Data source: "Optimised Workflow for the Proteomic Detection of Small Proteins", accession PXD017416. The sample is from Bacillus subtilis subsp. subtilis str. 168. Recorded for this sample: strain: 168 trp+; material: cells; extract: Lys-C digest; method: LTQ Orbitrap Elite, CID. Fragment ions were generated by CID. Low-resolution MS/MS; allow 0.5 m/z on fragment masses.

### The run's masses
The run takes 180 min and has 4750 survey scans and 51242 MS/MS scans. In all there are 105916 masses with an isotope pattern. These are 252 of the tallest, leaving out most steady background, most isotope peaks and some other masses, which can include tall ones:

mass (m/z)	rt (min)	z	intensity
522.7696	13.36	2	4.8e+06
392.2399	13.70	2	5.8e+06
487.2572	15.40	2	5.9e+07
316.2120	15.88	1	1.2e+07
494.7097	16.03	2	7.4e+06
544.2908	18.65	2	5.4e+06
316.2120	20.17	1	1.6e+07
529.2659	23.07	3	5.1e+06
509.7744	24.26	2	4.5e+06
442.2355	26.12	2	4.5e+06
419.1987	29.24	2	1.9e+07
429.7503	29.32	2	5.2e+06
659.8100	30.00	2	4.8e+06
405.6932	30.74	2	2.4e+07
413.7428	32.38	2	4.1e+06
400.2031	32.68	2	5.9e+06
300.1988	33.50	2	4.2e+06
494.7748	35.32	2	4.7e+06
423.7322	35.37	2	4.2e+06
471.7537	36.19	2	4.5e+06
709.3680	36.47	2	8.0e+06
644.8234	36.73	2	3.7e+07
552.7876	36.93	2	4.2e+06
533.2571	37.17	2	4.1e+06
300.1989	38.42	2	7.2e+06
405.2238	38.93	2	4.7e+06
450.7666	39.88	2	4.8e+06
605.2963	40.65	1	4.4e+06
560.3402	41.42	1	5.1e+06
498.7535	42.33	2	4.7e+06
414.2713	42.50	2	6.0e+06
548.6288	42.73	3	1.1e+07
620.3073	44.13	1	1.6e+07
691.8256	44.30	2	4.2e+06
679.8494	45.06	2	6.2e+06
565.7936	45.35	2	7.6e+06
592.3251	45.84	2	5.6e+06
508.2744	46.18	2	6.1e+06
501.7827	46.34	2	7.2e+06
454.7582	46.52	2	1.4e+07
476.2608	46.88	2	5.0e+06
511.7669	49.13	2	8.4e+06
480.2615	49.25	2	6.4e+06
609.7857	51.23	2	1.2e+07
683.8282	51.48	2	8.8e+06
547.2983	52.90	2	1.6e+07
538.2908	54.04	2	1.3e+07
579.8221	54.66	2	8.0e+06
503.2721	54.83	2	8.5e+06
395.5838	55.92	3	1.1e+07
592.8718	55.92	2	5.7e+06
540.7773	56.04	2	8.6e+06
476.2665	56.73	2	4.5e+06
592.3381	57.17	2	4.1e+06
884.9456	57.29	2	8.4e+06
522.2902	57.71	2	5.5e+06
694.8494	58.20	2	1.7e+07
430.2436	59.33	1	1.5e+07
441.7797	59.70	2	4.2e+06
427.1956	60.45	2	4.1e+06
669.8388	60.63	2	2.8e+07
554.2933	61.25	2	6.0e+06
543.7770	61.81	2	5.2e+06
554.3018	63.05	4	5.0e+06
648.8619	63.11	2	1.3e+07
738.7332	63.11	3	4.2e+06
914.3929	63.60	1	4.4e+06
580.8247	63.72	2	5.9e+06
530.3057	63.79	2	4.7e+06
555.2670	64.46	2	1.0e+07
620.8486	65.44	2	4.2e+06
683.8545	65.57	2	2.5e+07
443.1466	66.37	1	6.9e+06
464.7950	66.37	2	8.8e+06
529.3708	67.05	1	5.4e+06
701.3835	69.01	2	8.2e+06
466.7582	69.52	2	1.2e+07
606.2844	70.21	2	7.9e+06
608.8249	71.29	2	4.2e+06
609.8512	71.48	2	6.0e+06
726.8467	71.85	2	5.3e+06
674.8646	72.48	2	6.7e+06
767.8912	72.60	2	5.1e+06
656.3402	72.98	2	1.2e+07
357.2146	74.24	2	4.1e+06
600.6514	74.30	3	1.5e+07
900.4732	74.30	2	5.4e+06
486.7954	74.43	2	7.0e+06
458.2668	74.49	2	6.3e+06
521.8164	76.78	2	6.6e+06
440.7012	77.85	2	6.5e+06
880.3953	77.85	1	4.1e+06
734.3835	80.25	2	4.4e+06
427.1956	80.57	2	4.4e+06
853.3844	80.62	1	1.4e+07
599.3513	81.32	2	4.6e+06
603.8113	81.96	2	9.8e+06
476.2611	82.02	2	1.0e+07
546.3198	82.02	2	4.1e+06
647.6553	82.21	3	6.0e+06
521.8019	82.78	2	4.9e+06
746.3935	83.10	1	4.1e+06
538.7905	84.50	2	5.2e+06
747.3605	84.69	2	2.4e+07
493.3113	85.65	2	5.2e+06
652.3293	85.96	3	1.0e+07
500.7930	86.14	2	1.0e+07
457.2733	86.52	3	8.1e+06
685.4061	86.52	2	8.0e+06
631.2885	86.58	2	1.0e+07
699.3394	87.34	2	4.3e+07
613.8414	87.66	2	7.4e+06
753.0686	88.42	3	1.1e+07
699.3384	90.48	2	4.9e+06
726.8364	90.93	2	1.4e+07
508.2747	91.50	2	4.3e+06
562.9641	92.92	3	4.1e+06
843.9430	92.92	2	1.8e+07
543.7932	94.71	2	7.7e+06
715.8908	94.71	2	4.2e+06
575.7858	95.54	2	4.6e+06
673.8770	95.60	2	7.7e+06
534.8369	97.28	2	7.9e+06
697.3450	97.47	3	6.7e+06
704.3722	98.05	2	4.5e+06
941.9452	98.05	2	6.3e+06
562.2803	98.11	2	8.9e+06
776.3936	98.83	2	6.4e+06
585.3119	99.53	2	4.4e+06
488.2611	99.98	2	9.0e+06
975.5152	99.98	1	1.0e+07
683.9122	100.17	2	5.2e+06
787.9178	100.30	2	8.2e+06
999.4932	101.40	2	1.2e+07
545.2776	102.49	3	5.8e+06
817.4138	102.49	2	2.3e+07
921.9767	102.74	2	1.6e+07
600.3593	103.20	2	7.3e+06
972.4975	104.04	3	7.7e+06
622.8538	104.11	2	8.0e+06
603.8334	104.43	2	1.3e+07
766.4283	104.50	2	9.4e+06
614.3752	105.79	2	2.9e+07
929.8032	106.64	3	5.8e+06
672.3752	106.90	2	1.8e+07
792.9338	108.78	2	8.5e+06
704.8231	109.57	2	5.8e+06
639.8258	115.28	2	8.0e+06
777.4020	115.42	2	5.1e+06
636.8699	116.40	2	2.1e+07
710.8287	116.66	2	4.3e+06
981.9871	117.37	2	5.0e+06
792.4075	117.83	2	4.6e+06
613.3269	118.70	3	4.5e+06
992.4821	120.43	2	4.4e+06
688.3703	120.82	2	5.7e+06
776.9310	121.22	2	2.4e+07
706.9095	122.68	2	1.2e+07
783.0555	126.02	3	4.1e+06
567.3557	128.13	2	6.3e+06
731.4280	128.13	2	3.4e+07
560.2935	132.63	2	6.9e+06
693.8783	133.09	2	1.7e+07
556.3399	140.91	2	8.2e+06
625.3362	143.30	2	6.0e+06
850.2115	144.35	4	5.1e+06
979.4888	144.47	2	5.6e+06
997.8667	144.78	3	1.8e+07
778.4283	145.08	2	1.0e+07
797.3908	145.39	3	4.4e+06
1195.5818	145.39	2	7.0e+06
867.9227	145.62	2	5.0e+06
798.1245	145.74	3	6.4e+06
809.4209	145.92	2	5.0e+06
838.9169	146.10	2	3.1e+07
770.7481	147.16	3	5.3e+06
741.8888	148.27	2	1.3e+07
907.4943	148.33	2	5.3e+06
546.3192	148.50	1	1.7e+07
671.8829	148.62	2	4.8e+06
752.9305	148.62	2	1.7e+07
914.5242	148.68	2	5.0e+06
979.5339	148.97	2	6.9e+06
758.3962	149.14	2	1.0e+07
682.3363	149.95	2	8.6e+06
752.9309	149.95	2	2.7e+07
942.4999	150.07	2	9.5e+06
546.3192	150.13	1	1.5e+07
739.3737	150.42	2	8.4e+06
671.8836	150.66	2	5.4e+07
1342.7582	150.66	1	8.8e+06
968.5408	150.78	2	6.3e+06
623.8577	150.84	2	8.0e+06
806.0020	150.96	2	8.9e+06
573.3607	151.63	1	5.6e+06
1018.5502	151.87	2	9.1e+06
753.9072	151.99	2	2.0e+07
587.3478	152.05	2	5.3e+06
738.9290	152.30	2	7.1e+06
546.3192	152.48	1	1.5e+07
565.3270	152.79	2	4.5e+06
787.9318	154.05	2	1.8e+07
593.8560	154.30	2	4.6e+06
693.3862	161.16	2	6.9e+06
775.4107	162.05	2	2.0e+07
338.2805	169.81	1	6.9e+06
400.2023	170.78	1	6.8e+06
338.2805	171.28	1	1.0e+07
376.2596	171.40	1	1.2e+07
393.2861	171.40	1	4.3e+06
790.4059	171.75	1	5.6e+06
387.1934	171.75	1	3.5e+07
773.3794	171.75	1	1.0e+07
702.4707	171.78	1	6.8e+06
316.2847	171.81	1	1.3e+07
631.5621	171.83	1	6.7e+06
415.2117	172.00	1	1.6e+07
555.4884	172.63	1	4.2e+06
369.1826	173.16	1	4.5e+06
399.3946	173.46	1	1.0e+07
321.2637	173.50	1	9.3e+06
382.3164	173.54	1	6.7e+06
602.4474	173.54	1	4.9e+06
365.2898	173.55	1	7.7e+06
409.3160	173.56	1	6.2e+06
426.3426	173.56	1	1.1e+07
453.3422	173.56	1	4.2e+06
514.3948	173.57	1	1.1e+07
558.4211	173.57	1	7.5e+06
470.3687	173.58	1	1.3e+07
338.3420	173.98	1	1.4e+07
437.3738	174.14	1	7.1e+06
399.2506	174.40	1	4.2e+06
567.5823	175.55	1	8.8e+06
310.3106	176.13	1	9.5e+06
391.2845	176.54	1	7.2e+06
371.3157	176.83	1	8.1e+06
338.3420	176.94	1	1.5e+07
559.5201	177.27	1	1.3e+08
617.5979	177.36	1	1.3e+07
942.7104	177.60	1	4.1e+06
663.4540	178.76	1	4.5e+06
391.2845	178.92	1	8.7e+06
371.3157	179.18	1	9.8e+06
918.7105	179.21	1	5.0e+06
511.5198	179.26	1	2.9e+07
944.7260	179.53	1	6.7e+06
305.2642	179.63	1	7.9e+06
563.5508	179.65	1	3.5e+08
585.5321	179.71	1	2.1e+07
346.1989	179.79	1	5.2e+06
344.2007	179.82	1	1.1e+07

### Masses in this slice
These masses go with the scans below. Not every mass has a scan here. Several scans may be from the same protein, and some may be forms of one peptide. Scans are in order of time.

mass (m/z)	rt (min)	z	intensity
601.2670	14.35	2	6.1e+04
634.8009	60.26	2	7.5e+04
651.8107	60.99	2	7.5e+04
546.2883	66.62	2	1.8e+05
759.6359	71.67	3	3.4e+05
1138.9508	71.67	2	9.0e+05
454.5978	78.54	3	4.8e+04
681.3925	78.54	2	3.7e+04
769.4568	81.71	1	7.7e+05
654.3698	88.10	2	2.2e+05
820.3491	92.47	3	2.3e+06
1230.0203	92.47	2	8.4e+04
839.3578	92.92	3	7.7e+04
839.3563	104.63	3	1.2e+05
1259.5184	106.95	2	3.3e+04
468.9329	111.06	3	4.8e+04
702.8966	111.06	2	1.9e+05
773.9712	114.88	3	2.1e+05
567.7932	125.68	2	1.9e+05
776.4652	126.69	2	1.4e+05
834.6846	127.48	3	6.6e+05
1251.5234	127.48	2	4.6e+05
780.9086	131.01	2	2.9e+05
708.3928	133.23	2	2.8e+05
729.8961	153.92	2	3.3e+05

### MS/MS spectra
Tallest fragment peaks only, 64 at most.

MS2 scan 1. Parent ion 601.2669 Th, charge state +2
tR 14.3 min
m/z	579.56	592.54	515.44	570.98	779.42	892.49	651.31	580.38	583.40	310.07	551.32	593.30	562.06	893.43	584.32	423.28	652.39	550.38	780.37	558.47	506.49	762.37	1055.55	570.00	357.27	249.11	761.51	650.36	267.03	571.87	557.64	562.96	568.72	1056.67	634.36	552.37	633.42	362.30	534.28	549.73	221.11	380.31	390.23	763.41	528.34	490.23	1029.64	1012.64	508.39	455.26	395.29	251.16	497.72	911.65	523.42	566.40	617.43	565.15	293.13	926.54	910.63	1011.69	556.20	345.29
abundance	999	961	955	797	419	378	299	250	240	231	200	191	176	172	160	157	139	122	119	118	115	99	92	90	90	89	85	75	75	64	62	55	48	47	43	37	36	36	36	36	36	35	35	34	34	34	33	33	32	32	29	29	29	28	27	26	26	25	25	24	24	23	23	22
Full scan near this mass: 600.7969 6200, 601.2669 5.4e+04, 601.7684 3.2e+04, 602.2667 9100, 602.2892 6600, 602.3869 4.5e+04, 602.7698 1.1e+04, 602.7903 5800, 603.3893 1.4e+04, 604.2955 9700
What each peak is:
390.23 → y3
550.38 → y4
651.31 → y5
779.42 → y6
892.49 → y7
1029.64 → y8
515.44 → y8++
310.07 → b2
423.28 → b3
551.32 → b4
652.39 → b5
926.54 → b7
1055.55 → b8
633.42 → y5-H2O
762.37 → y6-NH3
506.49 → y8-H2O++
534.28 → b4-NH3
395.29 → a3
592.54 → p-H2O++
552.37 → b4 M+1
763.41 → y6-NH3 M+1
780.37 → y6 M+1
893.43 → y7 M+1
1056.67 → b8 M+1
Best match: (carb)-EHLQTC(cam)NEK
Match probability: 90%
Next best: -

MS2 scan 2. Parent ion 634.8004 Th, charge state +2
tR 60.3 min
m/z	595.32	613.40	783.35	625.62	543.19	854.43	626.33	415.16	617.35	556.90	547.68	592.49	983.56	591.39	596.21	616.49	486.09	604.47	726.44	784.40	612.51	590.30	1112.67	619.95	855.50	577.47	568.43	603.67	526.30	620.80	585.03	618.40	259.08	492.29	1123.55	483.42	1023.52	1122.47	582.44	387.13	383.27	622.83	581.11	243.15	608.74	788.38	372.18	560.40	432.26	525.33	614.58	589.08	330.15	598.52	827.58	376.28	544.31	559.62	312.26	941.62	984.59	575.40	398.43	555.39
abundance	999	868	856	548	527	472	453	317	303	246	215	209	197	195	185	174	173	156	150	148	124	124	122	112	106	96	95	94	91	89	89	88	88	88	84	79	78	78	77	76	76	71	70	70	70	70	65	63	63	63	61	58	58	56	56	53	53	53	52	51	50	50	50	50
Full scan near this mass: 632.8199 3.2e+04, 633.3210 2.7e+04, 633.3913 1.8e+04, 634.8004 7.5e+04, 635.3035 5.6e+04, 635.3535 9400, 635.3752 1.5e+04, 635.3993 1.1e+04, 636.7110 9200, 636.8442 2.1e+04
What each peak is:
383.27 → y3
595.32 → y5
726.44 → y6
783.35 → y7
854.43 → y8
983.56 → y9
492.29 → y9++
1112.67 → y10
556.90 → y10++
415.16 → b3
486.09 → b4
543.19 → b5
1023.52 → b9
1122.47 → b10
525.33 → b5-H2O
387.13 → a3
625.62 → p-H2O++
544.31 → b5 M+1
596.21 → y5 M+1
784.40 → y7 M+1
855.50 → y8 M+1
984.59 → y9 M+1
Best match: (carb)-IEEAGMPDHVK
Match probability: 90%
Next best: -

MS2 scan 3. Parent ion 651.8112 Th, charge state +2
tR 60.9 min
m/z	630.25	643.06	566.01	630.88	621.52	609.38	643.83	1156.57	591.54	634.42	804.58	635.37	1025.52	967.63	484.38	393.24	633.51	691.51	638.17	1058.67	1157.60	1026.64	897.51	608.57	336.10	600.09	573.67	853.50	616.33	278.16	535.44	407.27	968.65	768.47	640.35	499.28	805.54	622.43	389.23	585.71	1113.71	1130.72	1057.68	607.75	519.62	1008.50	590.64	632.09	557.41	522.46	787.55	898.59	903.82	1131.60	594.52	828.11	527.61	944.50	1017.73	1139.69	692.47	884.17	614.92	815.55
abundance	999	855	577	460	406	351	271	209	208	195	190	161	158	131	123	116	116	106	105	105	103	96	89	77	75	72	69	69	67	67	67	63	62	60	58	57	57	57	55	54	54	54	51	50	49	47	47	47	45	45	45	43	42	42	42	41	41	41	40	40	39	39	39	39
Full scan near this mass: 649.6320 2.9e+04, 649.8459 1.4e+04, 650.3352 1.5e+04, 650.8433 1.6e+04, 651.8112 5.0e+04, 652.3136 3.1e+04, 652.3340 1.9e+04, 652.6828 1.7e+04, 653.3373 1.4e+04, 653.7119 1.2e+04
What each peak is:
278.16 → y2
535.44 → y4
691.51 → y5
804.58 → y6
967.63 → y7
484.38 → y7++
1130.72 → y8
566.01 → y8++
336.10 → b2
499.28 → b3
768.47 → b5
897.51 → b6
1025.52 → b7
1156.57 → b8
389.23 → y3-NH3
787.55 → y6-NH3
1113.71 → y8-NH3
1008.50 → b7-NH3
643.06 → p-H2O++
692.47 → y5 M+1
805.54 → y6 M+1
898.59 → b6 M+1
968.65 → y7 M+1
1026.64 → b7 M+1
1131.60 → y8 M+1
1157.60 → b8 M+1
Best match: (carb)-EYYLREQMK
Match probability: 85%
Next best: -

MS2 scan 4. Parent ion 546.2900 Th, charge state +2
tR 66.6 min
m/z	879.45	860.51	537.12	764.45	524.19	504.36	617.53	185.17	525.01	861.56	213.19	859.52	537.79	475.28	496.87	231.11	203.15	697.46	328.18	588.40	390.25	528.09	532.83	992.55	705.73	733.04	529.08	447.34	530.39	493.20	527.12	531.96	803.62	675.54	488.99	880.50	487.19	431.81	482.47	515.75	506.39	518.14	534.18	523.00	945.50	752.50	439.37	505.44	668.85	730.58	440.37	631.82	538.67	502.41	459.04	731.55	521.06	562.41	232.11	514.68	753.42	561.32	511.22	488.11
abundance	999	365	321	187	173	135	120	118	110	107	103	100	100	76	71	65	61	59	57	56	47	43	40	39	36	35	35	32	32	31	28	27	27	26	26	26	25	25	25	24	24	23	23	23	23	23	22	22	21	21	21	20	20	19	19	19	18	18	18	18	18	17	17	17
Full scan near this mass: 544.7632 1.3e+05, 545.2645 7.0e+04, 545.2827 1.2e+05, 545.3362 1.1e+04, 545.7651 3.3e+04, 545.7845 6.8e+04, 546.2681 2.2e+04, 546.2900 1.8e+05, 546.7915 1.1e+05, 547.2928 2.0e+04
What each peak is:
390.25 → y3
504.36 → y4
617.53 → y5
764.45 → y6
879.45 → y7
992.55 → y8
496.87 → y8++
213.19 → b2
328.18 → b3
475.28 → b4
588.40 → b5
945.50 → b8
487.19 → y4-NH3
185.17 → a2
447.34 → a4
537.12 → p-H2O++
505.44 → y4 M+1
880.50 → y7 M+1
Best match: VIDFINNEK
Match probability: 99%
Next best: -

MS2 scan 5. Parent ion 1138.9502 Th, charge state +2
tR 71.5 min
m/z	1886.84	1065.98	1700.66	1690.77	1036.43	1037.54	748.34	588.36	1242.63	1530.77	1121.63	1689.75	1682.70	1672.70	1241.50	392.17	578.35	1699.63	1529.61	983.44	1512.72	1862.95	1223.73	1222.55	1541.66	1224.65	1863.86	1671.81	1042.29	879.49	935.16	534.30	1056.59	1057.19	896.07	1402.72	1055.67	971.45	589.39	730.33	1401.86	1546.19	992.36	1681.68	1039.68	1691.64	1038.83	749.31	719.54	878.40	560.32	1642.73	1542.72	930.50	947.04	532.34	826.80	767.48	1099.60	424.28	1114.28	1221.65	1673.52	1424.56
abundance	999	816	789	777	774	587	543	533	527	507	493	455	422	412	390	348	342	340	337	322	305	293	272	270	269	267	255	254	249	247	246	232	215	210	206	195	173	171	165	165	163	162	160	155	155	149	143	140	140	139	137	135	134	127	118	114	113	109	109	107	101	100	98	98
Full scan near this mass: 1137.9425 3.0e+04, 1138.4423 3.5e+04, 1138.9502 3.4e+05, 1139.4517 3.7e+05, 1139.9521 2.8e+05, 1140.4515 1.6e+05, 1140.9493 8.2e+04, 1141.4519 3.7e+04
What each peak is:
392.17 → y3
588.36 → y5
748.34 → y6
1036.43 → y8
1221.65 → y10
1541.66 → y12
1642.73 → y13
1699.63 → y14
578.35 → b5
1056.59 → b9
1241.50 → b11
1529.61 → b13
1689.75 → b14
730.33 → y6-H2O
1681.68 → y14-H2O
560.32 → b5-H2O
878.40 → b8-H2O
879.49 → b8-NH3
1672.70 → b14-NH3
589.39 → y5 M+1
749.31 → y6 M+1
1037.54 → y8 M+1
1542.72 → y12 M+1
1673.52 → b14-NH3 M+1
Best match: VTTLYGTC(cam)C(cam)GQC(cam)QC(cam)PVDEE
Match probability: 99%
Next best: -

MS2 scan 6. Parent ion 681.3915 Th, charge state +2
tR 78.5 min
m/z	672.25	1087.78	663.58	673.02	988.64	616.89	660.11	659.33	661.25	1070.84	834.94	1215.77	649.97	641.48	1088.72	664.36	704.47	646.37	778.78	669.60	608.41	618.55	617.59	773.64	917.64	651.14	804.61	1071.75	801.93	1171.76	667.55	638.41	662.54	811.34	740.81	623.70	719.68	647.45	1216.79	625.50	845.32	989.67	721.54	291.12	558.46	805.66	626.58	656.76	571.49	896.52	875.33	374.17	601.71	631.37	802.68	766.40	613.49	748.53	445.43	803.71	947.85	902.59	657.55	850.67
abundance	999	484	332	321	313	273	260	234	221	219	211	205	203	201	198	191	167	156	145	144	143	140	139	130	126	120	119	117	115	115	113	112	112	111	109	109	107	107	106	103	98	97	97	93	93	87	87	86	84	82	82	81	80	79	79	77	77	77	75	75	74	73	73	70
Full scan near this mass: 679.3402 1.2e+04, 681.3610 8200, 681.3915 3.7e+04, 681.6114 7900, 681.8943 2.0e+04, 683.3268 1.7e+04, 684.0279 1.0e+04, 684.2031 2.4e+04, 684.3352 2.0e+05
What each peak is:
445.43 → y4
558.46 → y5
721.54 → y6
850.67 → y7
641.48 → b5
804.61 → b6
917.64 → b7
988.64 → b8
1087.78 → b9
1215.77 → b10
704.47 → y6-NH3
613.49 → a5
672.25 → p-H2O++
989.67 → b8 M+1
1088.72 → b9 M+1
1216.79 → b10 M+1
Best match: ERILEYLAVQK
Match probability: 99%
Next best: -

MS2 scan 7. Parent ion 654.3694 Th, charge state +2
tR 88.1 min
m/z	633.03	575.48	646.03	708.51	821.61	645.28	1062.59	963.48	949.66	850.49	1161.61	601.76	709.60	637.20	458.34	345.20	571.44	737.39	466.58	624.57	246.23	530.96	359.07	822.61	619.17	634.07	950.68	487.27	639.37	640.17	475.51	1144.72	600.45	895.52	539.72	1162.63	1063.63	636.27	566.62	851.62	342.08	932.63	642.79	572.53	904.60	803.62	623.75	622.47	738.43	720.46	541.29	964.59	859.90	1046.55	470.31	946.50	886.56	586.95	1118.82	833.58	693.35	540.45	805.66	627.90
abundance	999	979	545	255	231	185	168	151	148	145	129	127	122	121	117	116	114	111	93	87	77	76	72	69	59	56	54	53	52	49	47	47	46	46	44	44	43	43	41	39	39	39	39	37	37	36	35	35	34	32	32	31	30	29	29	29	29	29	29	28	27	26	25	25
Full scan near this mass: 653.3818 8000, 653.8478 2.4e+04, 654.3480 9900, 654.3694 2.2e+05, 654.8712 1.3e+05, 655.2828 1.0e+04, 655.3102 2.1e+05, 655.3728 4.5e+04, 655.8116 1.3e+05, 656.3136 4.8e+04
What each peak is:
246.23 → y2
345.20 → y3
458.34 → y4
571.44 → y5
708.51 → y6
821.61 → y7
949.66 → y8
575.48 → y10++
359.07 → b3
487.27 → b4
737.39 → b6
850.49 → b7
963.48 → b8
1062.59 → b9
1161.61 → b10
803.62 → y7-H2O
932.63 → y8-NH3
470.31 → b4-NH3
946.50 → b8-NH3
1144.72 → b10-NH3
645.28 → p-H2O++
572.53 → y5 M+1
709.60 → y6 M+1
738.43 → b6 M+1
822.61 → y7 M+1
851.62 → b7 M+1
950.68 → y8 M+1
964.59 → b8 M+1
1063.63 → b9 M+1
1162.63 → b10 M+1
Best match: (carb)-DAEQLHIIVVK
Match probability: 85%
Next best: -

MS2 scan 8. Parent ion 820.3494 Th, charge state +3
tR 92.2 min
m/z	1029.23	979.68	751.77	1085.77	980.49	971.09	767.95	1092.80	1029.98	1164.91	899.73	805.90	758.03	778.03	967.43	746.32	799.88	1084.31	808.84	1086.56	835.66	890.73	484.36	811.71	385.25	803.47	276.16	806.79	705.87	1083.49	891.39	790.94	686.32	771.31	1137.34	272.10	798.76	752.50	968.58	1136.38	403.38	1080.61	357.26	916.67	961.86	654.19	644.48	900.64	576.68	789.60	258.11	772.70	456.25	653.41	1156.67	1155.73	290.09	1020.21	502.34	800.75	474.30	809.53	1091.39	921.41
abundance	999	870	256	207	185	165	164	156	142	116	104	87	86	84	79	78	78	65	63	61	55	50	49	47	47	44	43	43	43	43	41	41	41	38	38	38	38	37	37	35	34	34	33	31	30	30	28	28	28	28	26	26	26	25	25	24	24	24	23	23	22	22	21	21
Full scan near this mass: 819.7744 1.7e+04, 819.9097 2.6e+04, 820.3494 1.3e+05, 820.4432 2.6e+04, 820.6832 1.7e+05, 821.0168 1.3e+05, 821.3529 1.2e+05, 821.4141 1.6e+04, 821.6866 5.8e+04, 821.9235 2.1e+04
What each peak is:
276.16 → y2
967.43 → y7
1080.61 → y8
778.03 → y12++
899.73 → y14++
979.68 → y15++
1029.23 → y16++
1085.77 → y17++
758.03 → y18+++
1164.91 → y19++
290.09 → b3
403.38 → b4
1092.80 → b18++
258.11 → y2-H2O
751.77 → y18-H2O+++
272.10 → b3-H2O
385.25 → b4-H2O
968.58 → y7 M+1
Best match: MGTIVC(cam)QDC(cam)NEAIHYFEDEK
Match probability: 99%
Next best: -

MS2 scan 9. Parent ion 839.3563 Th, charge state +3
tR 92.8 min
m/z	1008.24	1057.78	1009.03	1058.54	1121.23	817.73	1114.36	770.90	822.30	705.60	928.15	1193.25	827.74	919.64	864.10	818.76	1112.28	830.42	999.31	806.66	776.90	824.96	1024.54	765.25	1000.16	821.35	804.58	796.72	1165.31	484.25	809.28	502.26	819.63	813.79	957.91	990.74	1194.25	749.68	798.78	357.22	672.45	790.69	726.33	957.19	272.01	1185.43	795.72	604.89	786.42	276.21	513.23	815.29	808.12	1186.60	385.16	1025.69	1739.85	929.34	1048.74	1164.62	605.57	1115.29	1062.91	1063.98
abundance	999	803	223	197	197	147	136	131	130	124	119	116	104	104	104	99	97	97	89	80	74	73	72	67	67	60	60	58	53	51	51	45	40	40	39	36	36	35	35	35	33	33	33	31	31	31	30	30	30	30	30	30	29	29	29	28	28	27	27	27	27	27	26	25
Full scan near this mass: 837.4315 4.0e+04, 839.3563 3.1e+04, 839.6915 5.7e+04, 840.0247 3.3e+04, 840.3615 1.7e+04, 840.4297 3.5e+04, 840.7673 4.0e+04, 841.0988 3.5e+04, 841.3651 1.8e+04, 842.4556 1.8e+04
Compared with scan 8, this peptide measures about 57.02 Da heavier. Recurring here: scan 8's y2. Moved by the same mass, divided by the ion's charge: that scan's b18++ to 1121.23, y7 to 1024.54, y12++ to 806.66, y14++ to 928.15, y15++ to 1008.24.
What each peak is:
276.21 → y2
830.42 → y6
1024.54 → y7
604.89 → y9++
726.33 → y11++
806.66 → y12++
864.10 → y13++
928.15 → y14++
1008.24 → y15++
672.45 → y15+++
1057.78 → y16++
705.60 → y16+++
1114.36 → y17++
1164.62 → y18++
776.90 → y18+++
1193.25 → y19++
1121.23 → b18++
1185.43 → b19++
770.90 → y18-H2O+++
272.01 → b3-H2O
385.16 → b4-H2O
484.25 → b5-H2O
1025.69 → y7 M+1
Best match: MGTIVC(cam)QDC(cam)NEAIH(cam)YFEDEK
Match probability: 60%
Next best: MGTIVC(cam)QDC(cam)NEAIHYFE(cam)DEK (5%)
Same sequence; the site is what is uncertain.

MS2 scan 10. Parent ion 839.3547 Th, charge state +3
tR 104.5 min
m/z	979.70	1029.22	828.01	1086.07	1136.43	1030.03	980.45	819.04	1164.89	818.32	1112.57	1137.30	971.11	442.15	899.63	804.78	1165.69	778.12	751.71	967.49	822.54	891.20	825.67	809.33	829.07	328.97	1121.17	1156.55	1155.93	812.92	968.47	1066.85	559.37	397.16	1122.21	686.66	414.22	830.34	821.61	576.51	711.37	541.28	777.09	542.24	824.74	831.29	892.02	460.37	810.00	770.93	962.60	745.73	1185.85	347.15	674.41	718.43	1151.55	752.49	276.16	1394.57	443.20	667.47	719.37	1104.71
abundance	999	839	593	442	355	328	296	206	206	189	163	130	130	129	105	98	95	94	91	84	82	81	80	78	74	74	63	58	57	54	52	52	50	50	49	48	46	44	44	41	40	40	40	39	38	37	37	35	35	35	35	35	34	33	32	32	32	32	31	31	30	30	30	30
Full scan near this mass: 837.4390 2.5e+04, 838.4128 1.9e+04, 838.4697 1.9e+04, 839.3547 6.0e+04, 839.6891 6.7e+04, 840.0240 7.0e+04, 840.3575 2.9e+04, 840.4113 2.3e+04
Relative to scan 8, the neutral mass is about 57.02 Da heavier. Recurring here: scan 8's y2, y7, y12++, y14++, y15++, y16++ and y19++. Moved by the same mass, divided by the ion's charge: that scan's b3 to 347.15, b4 to 460.37, b18++ to 1121.17.
What each peak is:
276.16 → y2
667.47 → y5
967.49 → y7
1151.55 → y9
576.51 → y9++
1394.57 → y11
778.12 → y12++
899.63 → y14++
979.70 → y15++
1029.22 → y16++
1136.43 → y18++
1164.89 → y19++
347.15 → b3
460.37 → b4
559.37 → b5
962.60 → b8
1121.17 → b18++
442.15 → b4-H2O
674.41 → b11-H2O++
443.20 → b4-H2O M+1
968.47 → y7 M+1
Best match: (cam)-MGTIVC(cam)QDC(cam)NEAIHYFEDEK
Match probability: 85%
Next best: -

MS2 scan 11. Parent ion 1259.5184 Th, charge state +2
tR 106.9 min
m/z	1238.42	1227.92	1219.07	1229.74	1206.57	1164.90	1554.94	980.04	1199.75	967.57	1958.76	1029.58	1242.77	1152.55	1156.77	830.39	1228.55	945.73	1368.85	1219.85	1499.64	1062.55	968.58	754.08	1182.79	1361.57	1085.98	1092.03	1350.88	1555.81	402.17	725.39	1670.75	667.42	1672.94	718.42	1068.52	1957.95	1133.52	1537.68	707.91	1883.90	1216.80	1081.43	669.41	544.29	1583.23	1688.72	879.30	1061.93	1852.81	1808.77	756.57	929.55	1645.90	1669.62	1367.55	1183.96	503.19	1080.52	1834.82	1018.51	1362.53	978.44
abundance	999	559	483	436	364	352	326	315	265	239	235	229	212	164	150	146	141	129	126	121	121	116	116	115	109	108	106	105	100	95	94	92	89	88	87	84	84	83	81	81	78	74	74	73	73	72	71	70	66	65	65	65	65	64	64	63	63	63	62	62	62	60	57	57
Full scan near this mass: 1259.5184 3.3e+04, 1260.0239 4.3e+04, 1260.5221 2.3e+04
Relative to scan 10, this peptide measures about 1.98 Da heavier. The peaks in common include scan 10's y5, y7 and y19++.
What each peak is:
667.42 → y5
830.39 → y6
967.57 → y7
1080.52 → y8
1554.94 → y12
1669.62 → y13
1957.95 → y15
1164.90 → y19++
1238.42 → b10
1367.55 → b11
1688.72 → b14
503.19 → y4-NH3
1062.55 → y8-H2O
1133.52 → y9-H2O
1537.68 → y12-NH3
544.29 → b5-NH3
1670.75 → b14-H2O
1834.82 → b15-NH3
968.58 → y7 M+1
1555.81 → y12 M+1
Best match: (carb)-M(ox)GTIVC(cam)QDC(cam)NEAIHYFEDEK
Match probability: 85%
Next best: -

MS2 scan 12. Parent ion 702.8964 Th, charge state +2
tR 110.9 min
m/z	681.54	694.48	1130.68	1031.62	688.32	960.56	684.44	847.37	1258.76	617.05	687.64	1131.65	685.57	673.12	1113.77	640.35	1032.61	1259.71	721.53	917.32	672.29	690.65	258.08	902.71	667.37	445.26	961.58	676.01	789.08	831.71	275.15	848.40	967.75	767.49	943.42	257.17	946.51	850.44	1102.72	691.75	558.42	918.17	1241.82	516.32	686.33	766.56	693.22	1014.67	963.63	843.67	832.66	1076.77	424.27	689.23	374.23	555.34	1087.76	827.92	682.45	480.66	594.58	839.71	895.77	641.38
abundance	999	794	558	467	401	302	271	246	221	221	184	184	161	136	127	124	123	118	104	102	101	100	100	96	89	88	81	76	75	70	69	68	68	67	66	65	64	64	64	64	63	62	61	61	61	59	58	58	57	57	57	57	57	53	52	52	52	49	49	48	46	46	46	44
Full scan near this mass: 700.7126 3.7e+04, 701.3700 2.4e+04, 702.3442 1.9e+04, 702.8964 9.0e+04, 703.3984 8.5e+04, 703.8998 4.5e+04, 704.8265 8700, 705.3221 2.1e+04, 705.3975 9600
Compared with scan 6, this peptide measures about 43.01 Da heavier. Recurring here: scan 6's y4, y5, y6 and y7. Moved by the same mass: that scan's b5 to 684.44, b6 to 847.37, b7 to 960.56, b8 to 1031.62, b9 to 1130.68.
What each peak is:
275.15 → y2
374.23 → y3
445.26 → y4
558.42 → y5
721.53 → y6
850.44 → y7
963.63 → y8
1076.77 → y9
617.05 → y10++
555.34 → b4
684.44 → b5
847.37 → b6
960.56 → b7
1031.62 → b8
1130.68 → b9
1258.76 → b10
257.17 → y2-H2O
946.51 → y8-NH3
424.27 → b3-H2O
667.37 → b5-NH3
1014.67 → b8-NH3
1241.82 → b10-NH3
1102.72 → a9
848.40 → b6 M+1
961.58 → b7 M+1
1032.61 → b8 M+1
1131.65 → b9 M+1
1259.71 → b10 M+1
Best match: (carb)-ERILEYLAVQK
Match probability: 85%
Next best: -

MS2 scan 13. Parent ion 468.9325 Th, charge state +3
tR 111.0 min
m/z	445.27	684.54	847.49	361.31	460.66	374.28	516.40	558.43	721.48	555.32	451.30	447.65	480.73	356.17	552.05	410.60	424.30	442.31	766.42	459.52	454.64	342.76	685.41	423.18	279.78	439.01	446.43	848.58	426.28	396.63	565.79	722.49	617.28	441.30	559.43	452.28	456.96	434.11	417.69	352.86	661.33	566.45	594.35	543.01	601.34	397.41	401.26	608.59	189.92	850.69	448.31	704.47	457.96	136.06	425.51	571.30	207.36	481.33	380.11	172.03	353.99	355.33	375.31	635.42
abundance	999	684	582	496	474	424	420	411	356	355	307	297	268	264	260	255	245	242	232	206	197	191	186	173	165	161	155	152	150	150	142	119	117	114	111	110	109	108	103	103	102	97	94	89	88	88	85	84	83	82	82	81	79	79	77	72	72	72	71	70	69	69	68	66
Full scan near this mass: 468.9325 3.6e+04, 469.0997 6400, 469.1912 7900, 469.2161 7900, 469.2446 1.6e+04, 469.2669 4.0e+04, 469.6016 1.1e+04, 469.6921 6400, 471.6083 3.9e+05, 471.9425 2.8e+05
Same neutral mass as scan 12, at another charge and at about the same time. Shared peaks include scan 12's b4, b5, b6, y3, y4, y5 and y6.
What each peak is:
374.28 → y3
445.27 → y4
558.43 → y5
279.78 → y5++
721.48 → y6
361.31 → y6++
442.31 → b3
555.32 → b4
684.54 → b5
342.76 → b5++
847.49 → b6
480.73 → b7++
516.40 → b8++
565.79 → b9++
704.47 → y6-NH3
424.30 → b6++ or b3-H2O
136.06 → Imm-Y
375.31 → y3 M+1
446.43 → y4 M+1
559.43 → y5 M+1
685.41 → b5 M+1
722.49 → y6 M+1
848.58 → b6 M+1
Best match: (carb)-ERILEYLAVQK
Match probability: 50%
Next best: -

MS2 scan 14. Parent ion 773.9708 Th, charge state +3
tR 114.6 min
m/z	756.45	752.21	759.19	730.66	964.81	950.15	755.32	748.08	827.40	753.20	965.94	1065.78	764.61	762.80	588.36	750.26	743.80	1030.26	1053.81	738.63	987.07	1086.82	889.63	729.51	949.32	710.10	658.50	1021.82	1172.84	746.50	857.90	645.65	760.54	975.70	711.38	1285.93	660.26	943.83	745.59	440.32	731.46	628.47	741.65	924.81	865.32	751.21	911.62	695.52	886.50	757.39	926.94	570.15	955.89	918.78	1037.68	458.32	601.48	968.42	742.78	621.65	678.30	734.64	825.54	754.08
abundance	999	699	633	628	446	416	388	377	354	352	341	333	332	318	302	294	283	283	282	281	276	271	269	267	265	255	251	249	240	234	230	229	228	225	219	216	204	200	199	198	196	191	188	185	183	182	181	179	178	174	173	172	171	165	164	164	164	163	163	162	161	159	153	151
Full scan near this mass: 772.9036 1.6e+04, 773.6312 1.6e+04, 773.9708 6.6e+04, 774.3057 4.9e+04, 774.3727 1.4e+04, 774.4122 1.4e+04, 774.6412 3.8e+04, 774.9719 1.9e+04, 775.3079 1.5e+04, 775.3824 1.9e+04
What each peak is:
588.36 → y5
748.08 → y6
458.32 → b4
678.30 → b6
964.81 → b16++
440.32 → b4-H2O
660.26 → b6-H2O
Best match: (carb)-VTTLYGTC(cam)C(cam)GQC(cam)QC(cam)PVDEE
Match probability: 40%
Next best: -

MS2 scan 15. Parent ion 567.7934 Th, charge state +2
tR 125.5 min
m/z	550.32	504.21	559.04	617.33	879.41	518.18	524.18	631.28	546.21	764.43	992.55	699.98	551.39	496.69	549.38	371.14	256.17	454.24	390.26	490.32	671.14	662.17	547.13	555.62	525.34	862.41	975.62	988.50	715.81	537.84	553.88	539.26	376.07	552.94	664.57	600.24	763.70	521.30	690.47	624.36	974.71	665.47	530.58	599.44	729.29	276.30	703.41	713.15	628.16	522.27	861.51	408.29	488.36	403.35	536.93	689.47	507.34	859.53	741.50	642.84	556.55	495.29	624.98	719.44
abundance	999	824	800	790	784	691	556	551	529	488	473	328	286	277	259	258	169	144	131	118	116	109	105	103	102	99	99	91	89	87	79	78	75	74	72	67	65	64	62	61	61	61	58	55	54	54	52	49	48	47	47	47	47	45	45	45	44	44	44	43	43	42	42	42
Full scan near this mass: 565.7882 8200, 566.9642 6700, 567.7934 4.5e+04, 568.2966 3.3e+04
Compared with scan 4, the neutral mass is about 43.01 Da heavier. Recurring here: scan 4's y3, y4, y5, y6, y7, y8 and y8++. Shifted by that mass: that scan's b2 to 256.17, b3 to 371.14, b4 to 518.18, b5 to 631.28, b8 to 988.50.
What each peak is:
390.26 → y3
504.21 → y4
617.33 → y5
764.43 → y6
879.41 → y7
992.55 → y8
496.69 → y8++
256.17 → b2
371.14 → b3
518.18 → b4
631.28 → b5
859.53 → b7
988.50 → b8
600.24 → y5-NH3
862.41 → y7-NH3
559.04 → p-H2O++
Best match: (carb)-VIDFINNEK
Match probability: 90%
Next best: -

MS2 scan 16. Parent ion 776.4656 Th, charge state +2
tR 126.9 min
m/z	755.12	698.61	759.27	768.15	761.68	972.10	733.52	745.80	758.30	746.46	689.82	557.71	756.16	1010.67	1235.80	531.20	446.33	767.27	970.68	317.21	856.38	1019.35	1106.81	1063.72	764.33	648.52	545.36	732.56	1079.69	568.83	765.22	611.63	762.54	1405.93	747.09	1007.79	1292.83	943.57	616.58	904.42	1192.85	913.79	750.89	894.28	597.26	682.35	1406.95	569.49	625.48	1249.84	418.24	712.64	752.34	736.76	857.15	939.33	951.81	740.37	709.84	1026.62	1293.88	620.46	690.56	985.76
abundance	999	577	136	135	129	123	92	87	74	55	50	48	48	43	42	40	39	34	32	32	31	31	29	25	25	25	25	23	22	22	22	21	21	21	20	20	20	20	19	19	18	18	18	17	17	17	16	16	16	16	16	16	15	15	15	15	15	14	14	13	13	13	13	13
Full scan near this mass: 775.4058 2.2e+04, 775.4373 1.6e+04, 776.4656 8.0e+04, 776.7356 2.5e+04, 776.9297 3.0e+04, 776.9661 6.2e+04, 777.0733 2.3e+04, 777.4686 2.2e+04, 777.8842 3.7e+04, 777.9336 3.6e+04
What each peak is:
317.21 → y3
446.33 → y4
545.36 → y5
698.61 → y13++
1007.79 → b9
1106.81 → b10
1235.80 → b11
1292.83 → b12
1405.93 → b13
1293.88 → b12 M+1
1406.95 → b13 M+1
Best match: (carb)-LPNGTIRVLVEGLK
Match probability: 85%
Next best: -

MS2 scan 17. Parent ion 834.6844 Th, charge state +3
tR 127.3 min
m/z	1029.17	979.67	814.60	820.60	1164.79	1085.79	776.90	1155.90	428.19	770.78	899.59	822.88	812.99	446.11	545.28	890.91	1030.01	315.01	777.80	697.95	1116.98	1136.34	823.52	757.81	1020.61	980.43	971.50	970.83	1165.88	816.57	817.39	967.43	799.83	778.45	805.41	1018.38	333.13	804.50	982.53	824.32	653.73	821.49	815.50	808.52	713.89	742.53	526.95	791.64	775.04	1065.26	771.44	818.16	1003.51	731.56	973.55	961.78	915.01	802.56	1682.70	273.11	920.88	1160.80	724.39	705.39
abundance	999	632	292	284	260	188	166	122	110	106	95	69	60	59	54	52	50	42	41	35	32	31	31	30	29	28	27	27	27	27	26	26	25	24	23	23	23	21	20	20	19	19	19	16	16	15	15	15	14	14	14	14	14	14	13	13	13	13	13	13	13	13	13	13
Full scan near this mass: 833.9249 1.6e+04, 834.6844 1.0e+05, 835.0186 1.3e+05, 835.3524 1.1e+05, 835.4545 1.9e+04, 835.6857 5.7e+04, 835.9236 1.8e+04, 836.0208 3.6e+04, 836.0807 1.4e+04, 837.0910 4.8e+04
What each peak is:
967.43 → y7
697.95 → y11++
899.59 → y14++
979.67 → y15++
1029.17 → y16++
1085.79 → y17++
1136.34 → y18++
757.81 → y18+++
1164.79 → y19++
776.90 → y19+++
333.13 → b3
446.11 → b4
545.28 → b5
770.78 → y19-H2O+++
315.01 → b3-H2O
428.19 → b4-H2O
805.41 → a7
1155.90 → y19-H2O++ or y19-NH3++
Best match: (carb)-MGTIVC(cam)QDC(cam)NEAIHYFEDEK
Match probability: 40%
Next best: -

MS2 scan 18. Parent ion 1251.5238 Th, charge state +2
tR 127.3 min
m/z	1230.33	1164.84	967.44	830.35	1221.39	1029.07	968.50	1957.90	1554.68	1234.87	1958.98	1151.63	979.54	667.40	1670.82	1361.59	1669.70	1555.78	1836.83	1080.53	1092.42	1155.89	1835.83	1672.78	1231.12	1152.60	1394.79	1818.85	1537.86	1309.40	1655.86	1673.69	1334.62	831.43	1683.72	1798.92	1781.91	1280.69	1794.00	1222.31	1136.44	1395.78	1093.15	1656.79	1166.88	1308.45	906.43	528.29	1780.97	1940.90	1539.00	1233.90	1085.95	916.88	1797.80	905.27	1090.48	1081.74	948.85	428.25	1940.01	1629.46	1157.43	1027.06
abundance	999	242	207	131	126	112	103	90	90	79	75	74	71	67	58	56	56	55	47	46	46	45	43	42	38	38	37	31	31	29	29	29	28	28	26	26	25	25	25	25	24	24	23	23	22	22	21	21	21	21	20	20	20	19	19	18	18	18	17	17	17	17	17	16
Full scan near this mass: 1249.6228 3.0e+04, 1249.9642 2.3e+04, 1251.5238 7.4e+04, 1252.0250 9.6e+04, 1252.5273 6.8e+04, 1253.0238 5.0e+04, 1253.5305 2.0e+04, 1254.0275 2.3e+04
Relative to scan 10, this peptide measures about 14.01 Da lighter. The peaks in common include scan 10's y5, y7, y9, y11, y15++, y16++ and y19++.
What each peak is:
667.40 → y5
830.35 → y6
967.44 → y7
1151.63 → y9
1280.69 → y10
1394.79 → y11
1554.68 → y12
1669.70 → y13
1797.80 → y14
1957.90 → y15
979.54 → y15++
1029.07 → y16++
1164.84 → y19++
1672.78 → b14
1835.83 → b15
428.25 → b4-H2O
528.29 → b5-NH3
1090.48 → b9-H2O
1334.62 → b11-NH3
1818.85 → b15-NH3
831.43 → y6 M+1
968.50 → y7 M+1
1152.60 → y9 M+1
1395.78 → y11 M+1
1555.78 → y12 M+1
1670.82 → y13 M+1
1673.69 → b14 M+1
1798.92 → y14 M+1
1836.83 → b15 M+1
1958.98 → y15 M+1
Best match: (carb)-MGTIVC(cam)QDC(cam)NEAIHYFEDEK
Match probability: 80%
Next best: -

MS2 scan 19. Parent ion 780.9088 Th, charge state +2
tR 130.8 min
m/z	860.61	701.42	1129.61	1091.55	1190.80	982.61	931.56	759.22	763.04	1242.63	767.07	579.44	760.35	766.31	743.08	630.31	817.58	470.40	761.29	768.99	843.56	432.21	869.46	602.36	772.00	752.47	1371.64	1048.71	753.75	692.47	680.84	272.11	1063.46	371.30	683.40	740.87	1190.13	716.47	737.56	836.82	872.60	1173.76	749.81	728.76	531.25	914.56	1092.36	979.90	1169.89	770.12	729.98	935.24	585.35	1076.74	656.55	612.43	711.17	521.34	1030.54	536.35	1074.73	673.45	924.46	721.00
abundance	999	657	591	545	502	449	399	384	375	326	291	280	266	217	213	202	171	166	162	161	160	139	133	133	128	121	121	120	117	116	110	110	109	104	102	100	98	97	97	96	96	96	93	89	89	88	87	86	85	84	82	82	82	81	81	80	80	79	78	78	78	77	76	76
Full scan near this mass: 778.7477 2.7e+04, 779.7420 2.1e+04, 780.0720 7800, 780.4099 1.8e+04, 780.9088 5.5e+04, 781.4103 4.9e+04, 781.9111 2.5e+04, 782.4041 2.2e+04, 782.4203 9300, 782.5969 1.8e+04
What each peak is: no ion series assigned
Best match: none found

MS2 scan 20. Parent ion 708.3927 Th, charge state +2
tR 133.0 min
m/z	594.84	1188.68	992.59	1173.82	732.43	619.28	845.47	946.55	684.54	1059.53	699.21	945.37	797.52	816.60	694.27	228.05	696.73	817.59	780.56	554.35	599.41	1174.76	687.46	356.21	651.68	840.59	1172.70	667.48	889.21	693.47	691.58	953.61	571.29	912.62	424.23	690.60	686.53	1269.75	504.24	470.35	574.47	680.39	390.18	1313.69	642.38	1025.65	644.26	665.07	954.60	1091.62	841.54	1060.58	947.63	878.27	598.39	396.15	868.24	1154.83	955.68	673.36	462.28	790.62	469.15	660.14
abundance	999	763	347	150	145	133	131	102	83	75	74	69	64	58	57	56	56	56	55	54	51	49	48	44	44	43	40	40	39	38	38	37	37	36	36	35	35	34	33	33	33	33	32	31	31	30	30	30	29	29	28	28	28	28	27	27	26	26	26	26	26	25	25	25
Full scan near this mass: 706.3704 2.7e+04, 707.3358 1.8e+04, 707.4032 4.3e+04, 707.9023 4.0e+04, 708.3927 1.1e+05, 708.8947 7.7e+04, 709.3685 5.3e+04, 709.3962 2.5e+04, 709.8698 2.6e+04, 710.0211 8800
What each peak is:
504.24 → y4
619.28 → y5
732.43 → y6
845.47 → y7
992.59 → y8
1091.62 → y9
1188.68 → y10
594.84 → y10++
424.23 → b4
571.29 → b5
684.54 → b6
797.52 → b7
912.62 → b8
1269.75 → b11
554.35 → b5-NH3
667.48 → b6-NH3
780.56 → b7-NH3
Best match: LNPVFLLDEIDK
Match probability: 99%
Next best: -

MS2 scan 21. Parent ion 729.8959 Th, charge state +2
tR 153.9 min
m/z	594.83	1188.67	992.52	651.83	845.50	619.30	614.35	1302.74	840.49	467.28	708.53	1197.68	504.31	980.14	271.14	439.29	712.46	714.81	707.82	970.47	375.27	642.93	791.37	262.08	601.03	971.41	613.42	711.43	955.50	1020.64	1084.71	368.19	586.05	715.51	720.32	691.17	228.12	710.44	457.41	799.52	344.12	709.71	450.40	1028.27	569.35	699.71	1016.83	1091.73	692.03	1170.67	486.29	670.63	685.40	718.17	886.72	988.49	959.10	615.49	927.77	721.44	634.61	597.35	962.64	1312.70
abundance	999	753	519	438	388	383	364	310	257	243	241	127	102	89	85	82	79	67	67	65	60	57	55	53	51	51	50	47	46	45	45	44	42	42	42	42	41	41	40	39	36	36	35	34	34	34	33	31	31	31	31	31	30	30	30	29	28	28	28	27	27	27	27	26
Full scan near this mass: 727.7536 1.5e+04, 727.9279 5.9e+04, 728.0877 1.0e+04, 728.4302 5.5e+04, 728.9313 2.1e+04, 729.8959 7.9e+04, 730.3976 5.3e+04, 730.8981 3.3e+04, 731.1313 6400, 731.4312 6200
Against scan 20, the neutral mass is about 43.01 Da heavier. The peaks in common include that scan's y4, y5, y7, y8, y9, y10 and y10++. Shifted by that mass: scan 20's b4 to 467.28, b5 to 614.35, b7 to 840.49, b8 to 955.50, b11 to 1312.70.
What each peak is:
262.08 → y2
375.27 → y3
504.31 → y4
619.30 → y5
845.50 → y7
992.52 → y8
1091.73 → y9
1188.67 → y10
594.83 → y10++
1302.74 → y11
651.83 → y11++
271.14 → b2
368.19 → b3
467.28 → b4
614.35 → b5
840.49 → b7
955.50 → b8
1084.71 → b9
1197.68 → b10
1312.70 → b11
486.29 → y4-H2O
1170.67 → y10-H2O
450.40 → b4-NH3
597.35 → b5-NH3
710.44 → b6-NH3
439.29 → a4
615.49 → b5 M+1
Best match: (carb)-LNPVFLLDEIDK
Match probability: 90%
Next best: -

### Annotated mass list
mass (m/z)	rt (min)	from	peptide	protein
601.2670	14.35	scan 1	(carb)-EHLQTC(cam)NEK	cheA
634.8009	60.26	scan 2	(carb)-IEEAGMPDHVK	lon1
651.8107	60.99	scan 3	(carb)-EYYLREQMK	lon1
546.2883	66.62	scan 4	VIDFINNEK	lon1
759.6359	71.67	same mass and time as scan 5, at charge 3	VTTLYGTC(cam)C(cam)GQC(cam)QC(cam)PVDEE	ykzW
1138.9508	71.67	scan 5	VTTLYGTC(cam)C(cam)GQC(cam)QC(cam)PVDEE	ykzW
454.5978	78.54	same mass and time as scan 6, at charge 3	ERILEYLAVQK	lon1
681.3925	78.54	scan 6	ERILEYLAVQK	lon1
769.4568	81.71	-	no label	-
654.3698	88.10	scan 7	(carb)-DAEQLHIIVVK	cheA
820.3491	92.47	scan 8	MGTIVC(cam)QDC(cam)NEAIHYFEDEK	ykzW
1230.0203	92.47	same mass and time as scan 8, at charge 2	MGTIVC(cam)QDC(cam)NEAIHYFEDEK	ykzW
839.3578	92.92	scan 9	MGTIVC(cam)QDC(cam)NEAIH(cam)YFEDEK (uncertain)	ykzW, if the peptide is right
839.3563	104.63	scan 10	(cam)-MGTIVC(cam)QDC(cam)NEAIHYFEDEK	ykzW
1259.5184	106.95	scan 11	(carb)-M(ox)GTIVC(cam)QDC(cam)NEAIHYFEDEK	ykzW
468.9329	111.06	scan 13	(carb)-ERILEYLAVQK (uncertain)	lon1, if the peptide is right
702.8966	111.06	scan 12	(carb)-ERILEYLAVQK	lon1
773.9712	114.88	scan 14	(carb)-VTTLYGTC(cam)C(cam)GQC(cam)QC(cam)PVDEE (only a guess)	ykzW, if the peptide is right
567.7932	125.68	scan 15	(carb)-VIDFINNEK	lon1
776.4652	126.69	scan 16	(carb)-LPNGTIRVLVEGLK	lon1
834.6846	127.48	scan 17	(carb)-MGTIVC(cam)QDC(cam)NEAIHYFEDEK (only a guess)	ykzW, if the peptide is right
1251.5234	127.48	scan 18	(carb)-MGTIVC(cam)QDC(cam)NEAIHYFEDEK (uncertain)	ykzW, if the peptide is right
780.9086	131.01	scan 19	no label	-
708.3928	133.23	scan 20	LNPVFLLDEIDK	lon1
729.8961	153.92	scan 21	(carb)-LNPVFLLDEIDK	lon1

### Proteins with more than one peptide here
- Scans 1 and 7: 2 peptides of Chemotaxis protein CheA (cheA, P29072). These scans cover residues 16-24 and 606-616 of its 672 residues.
- Scans 2, 3, 4, 6, 12, 15, 16, 20 and 21: 6 peptides of Lon protease 1 (lon1, P37945). These scans cover residues 81-94, 194-202, 225-233, 256-266, 330-340 and 414-425 of its 774 residues. Scan 13 may belong here too.
- Scans 5, 8, 10 and 11: 2 peptides of Uncharacterized protein YkzW (ykzW, C0H410). These scans cover residues 1-39 of its 39 residues. Scans 9, 14, 17 and 18 may belong here too.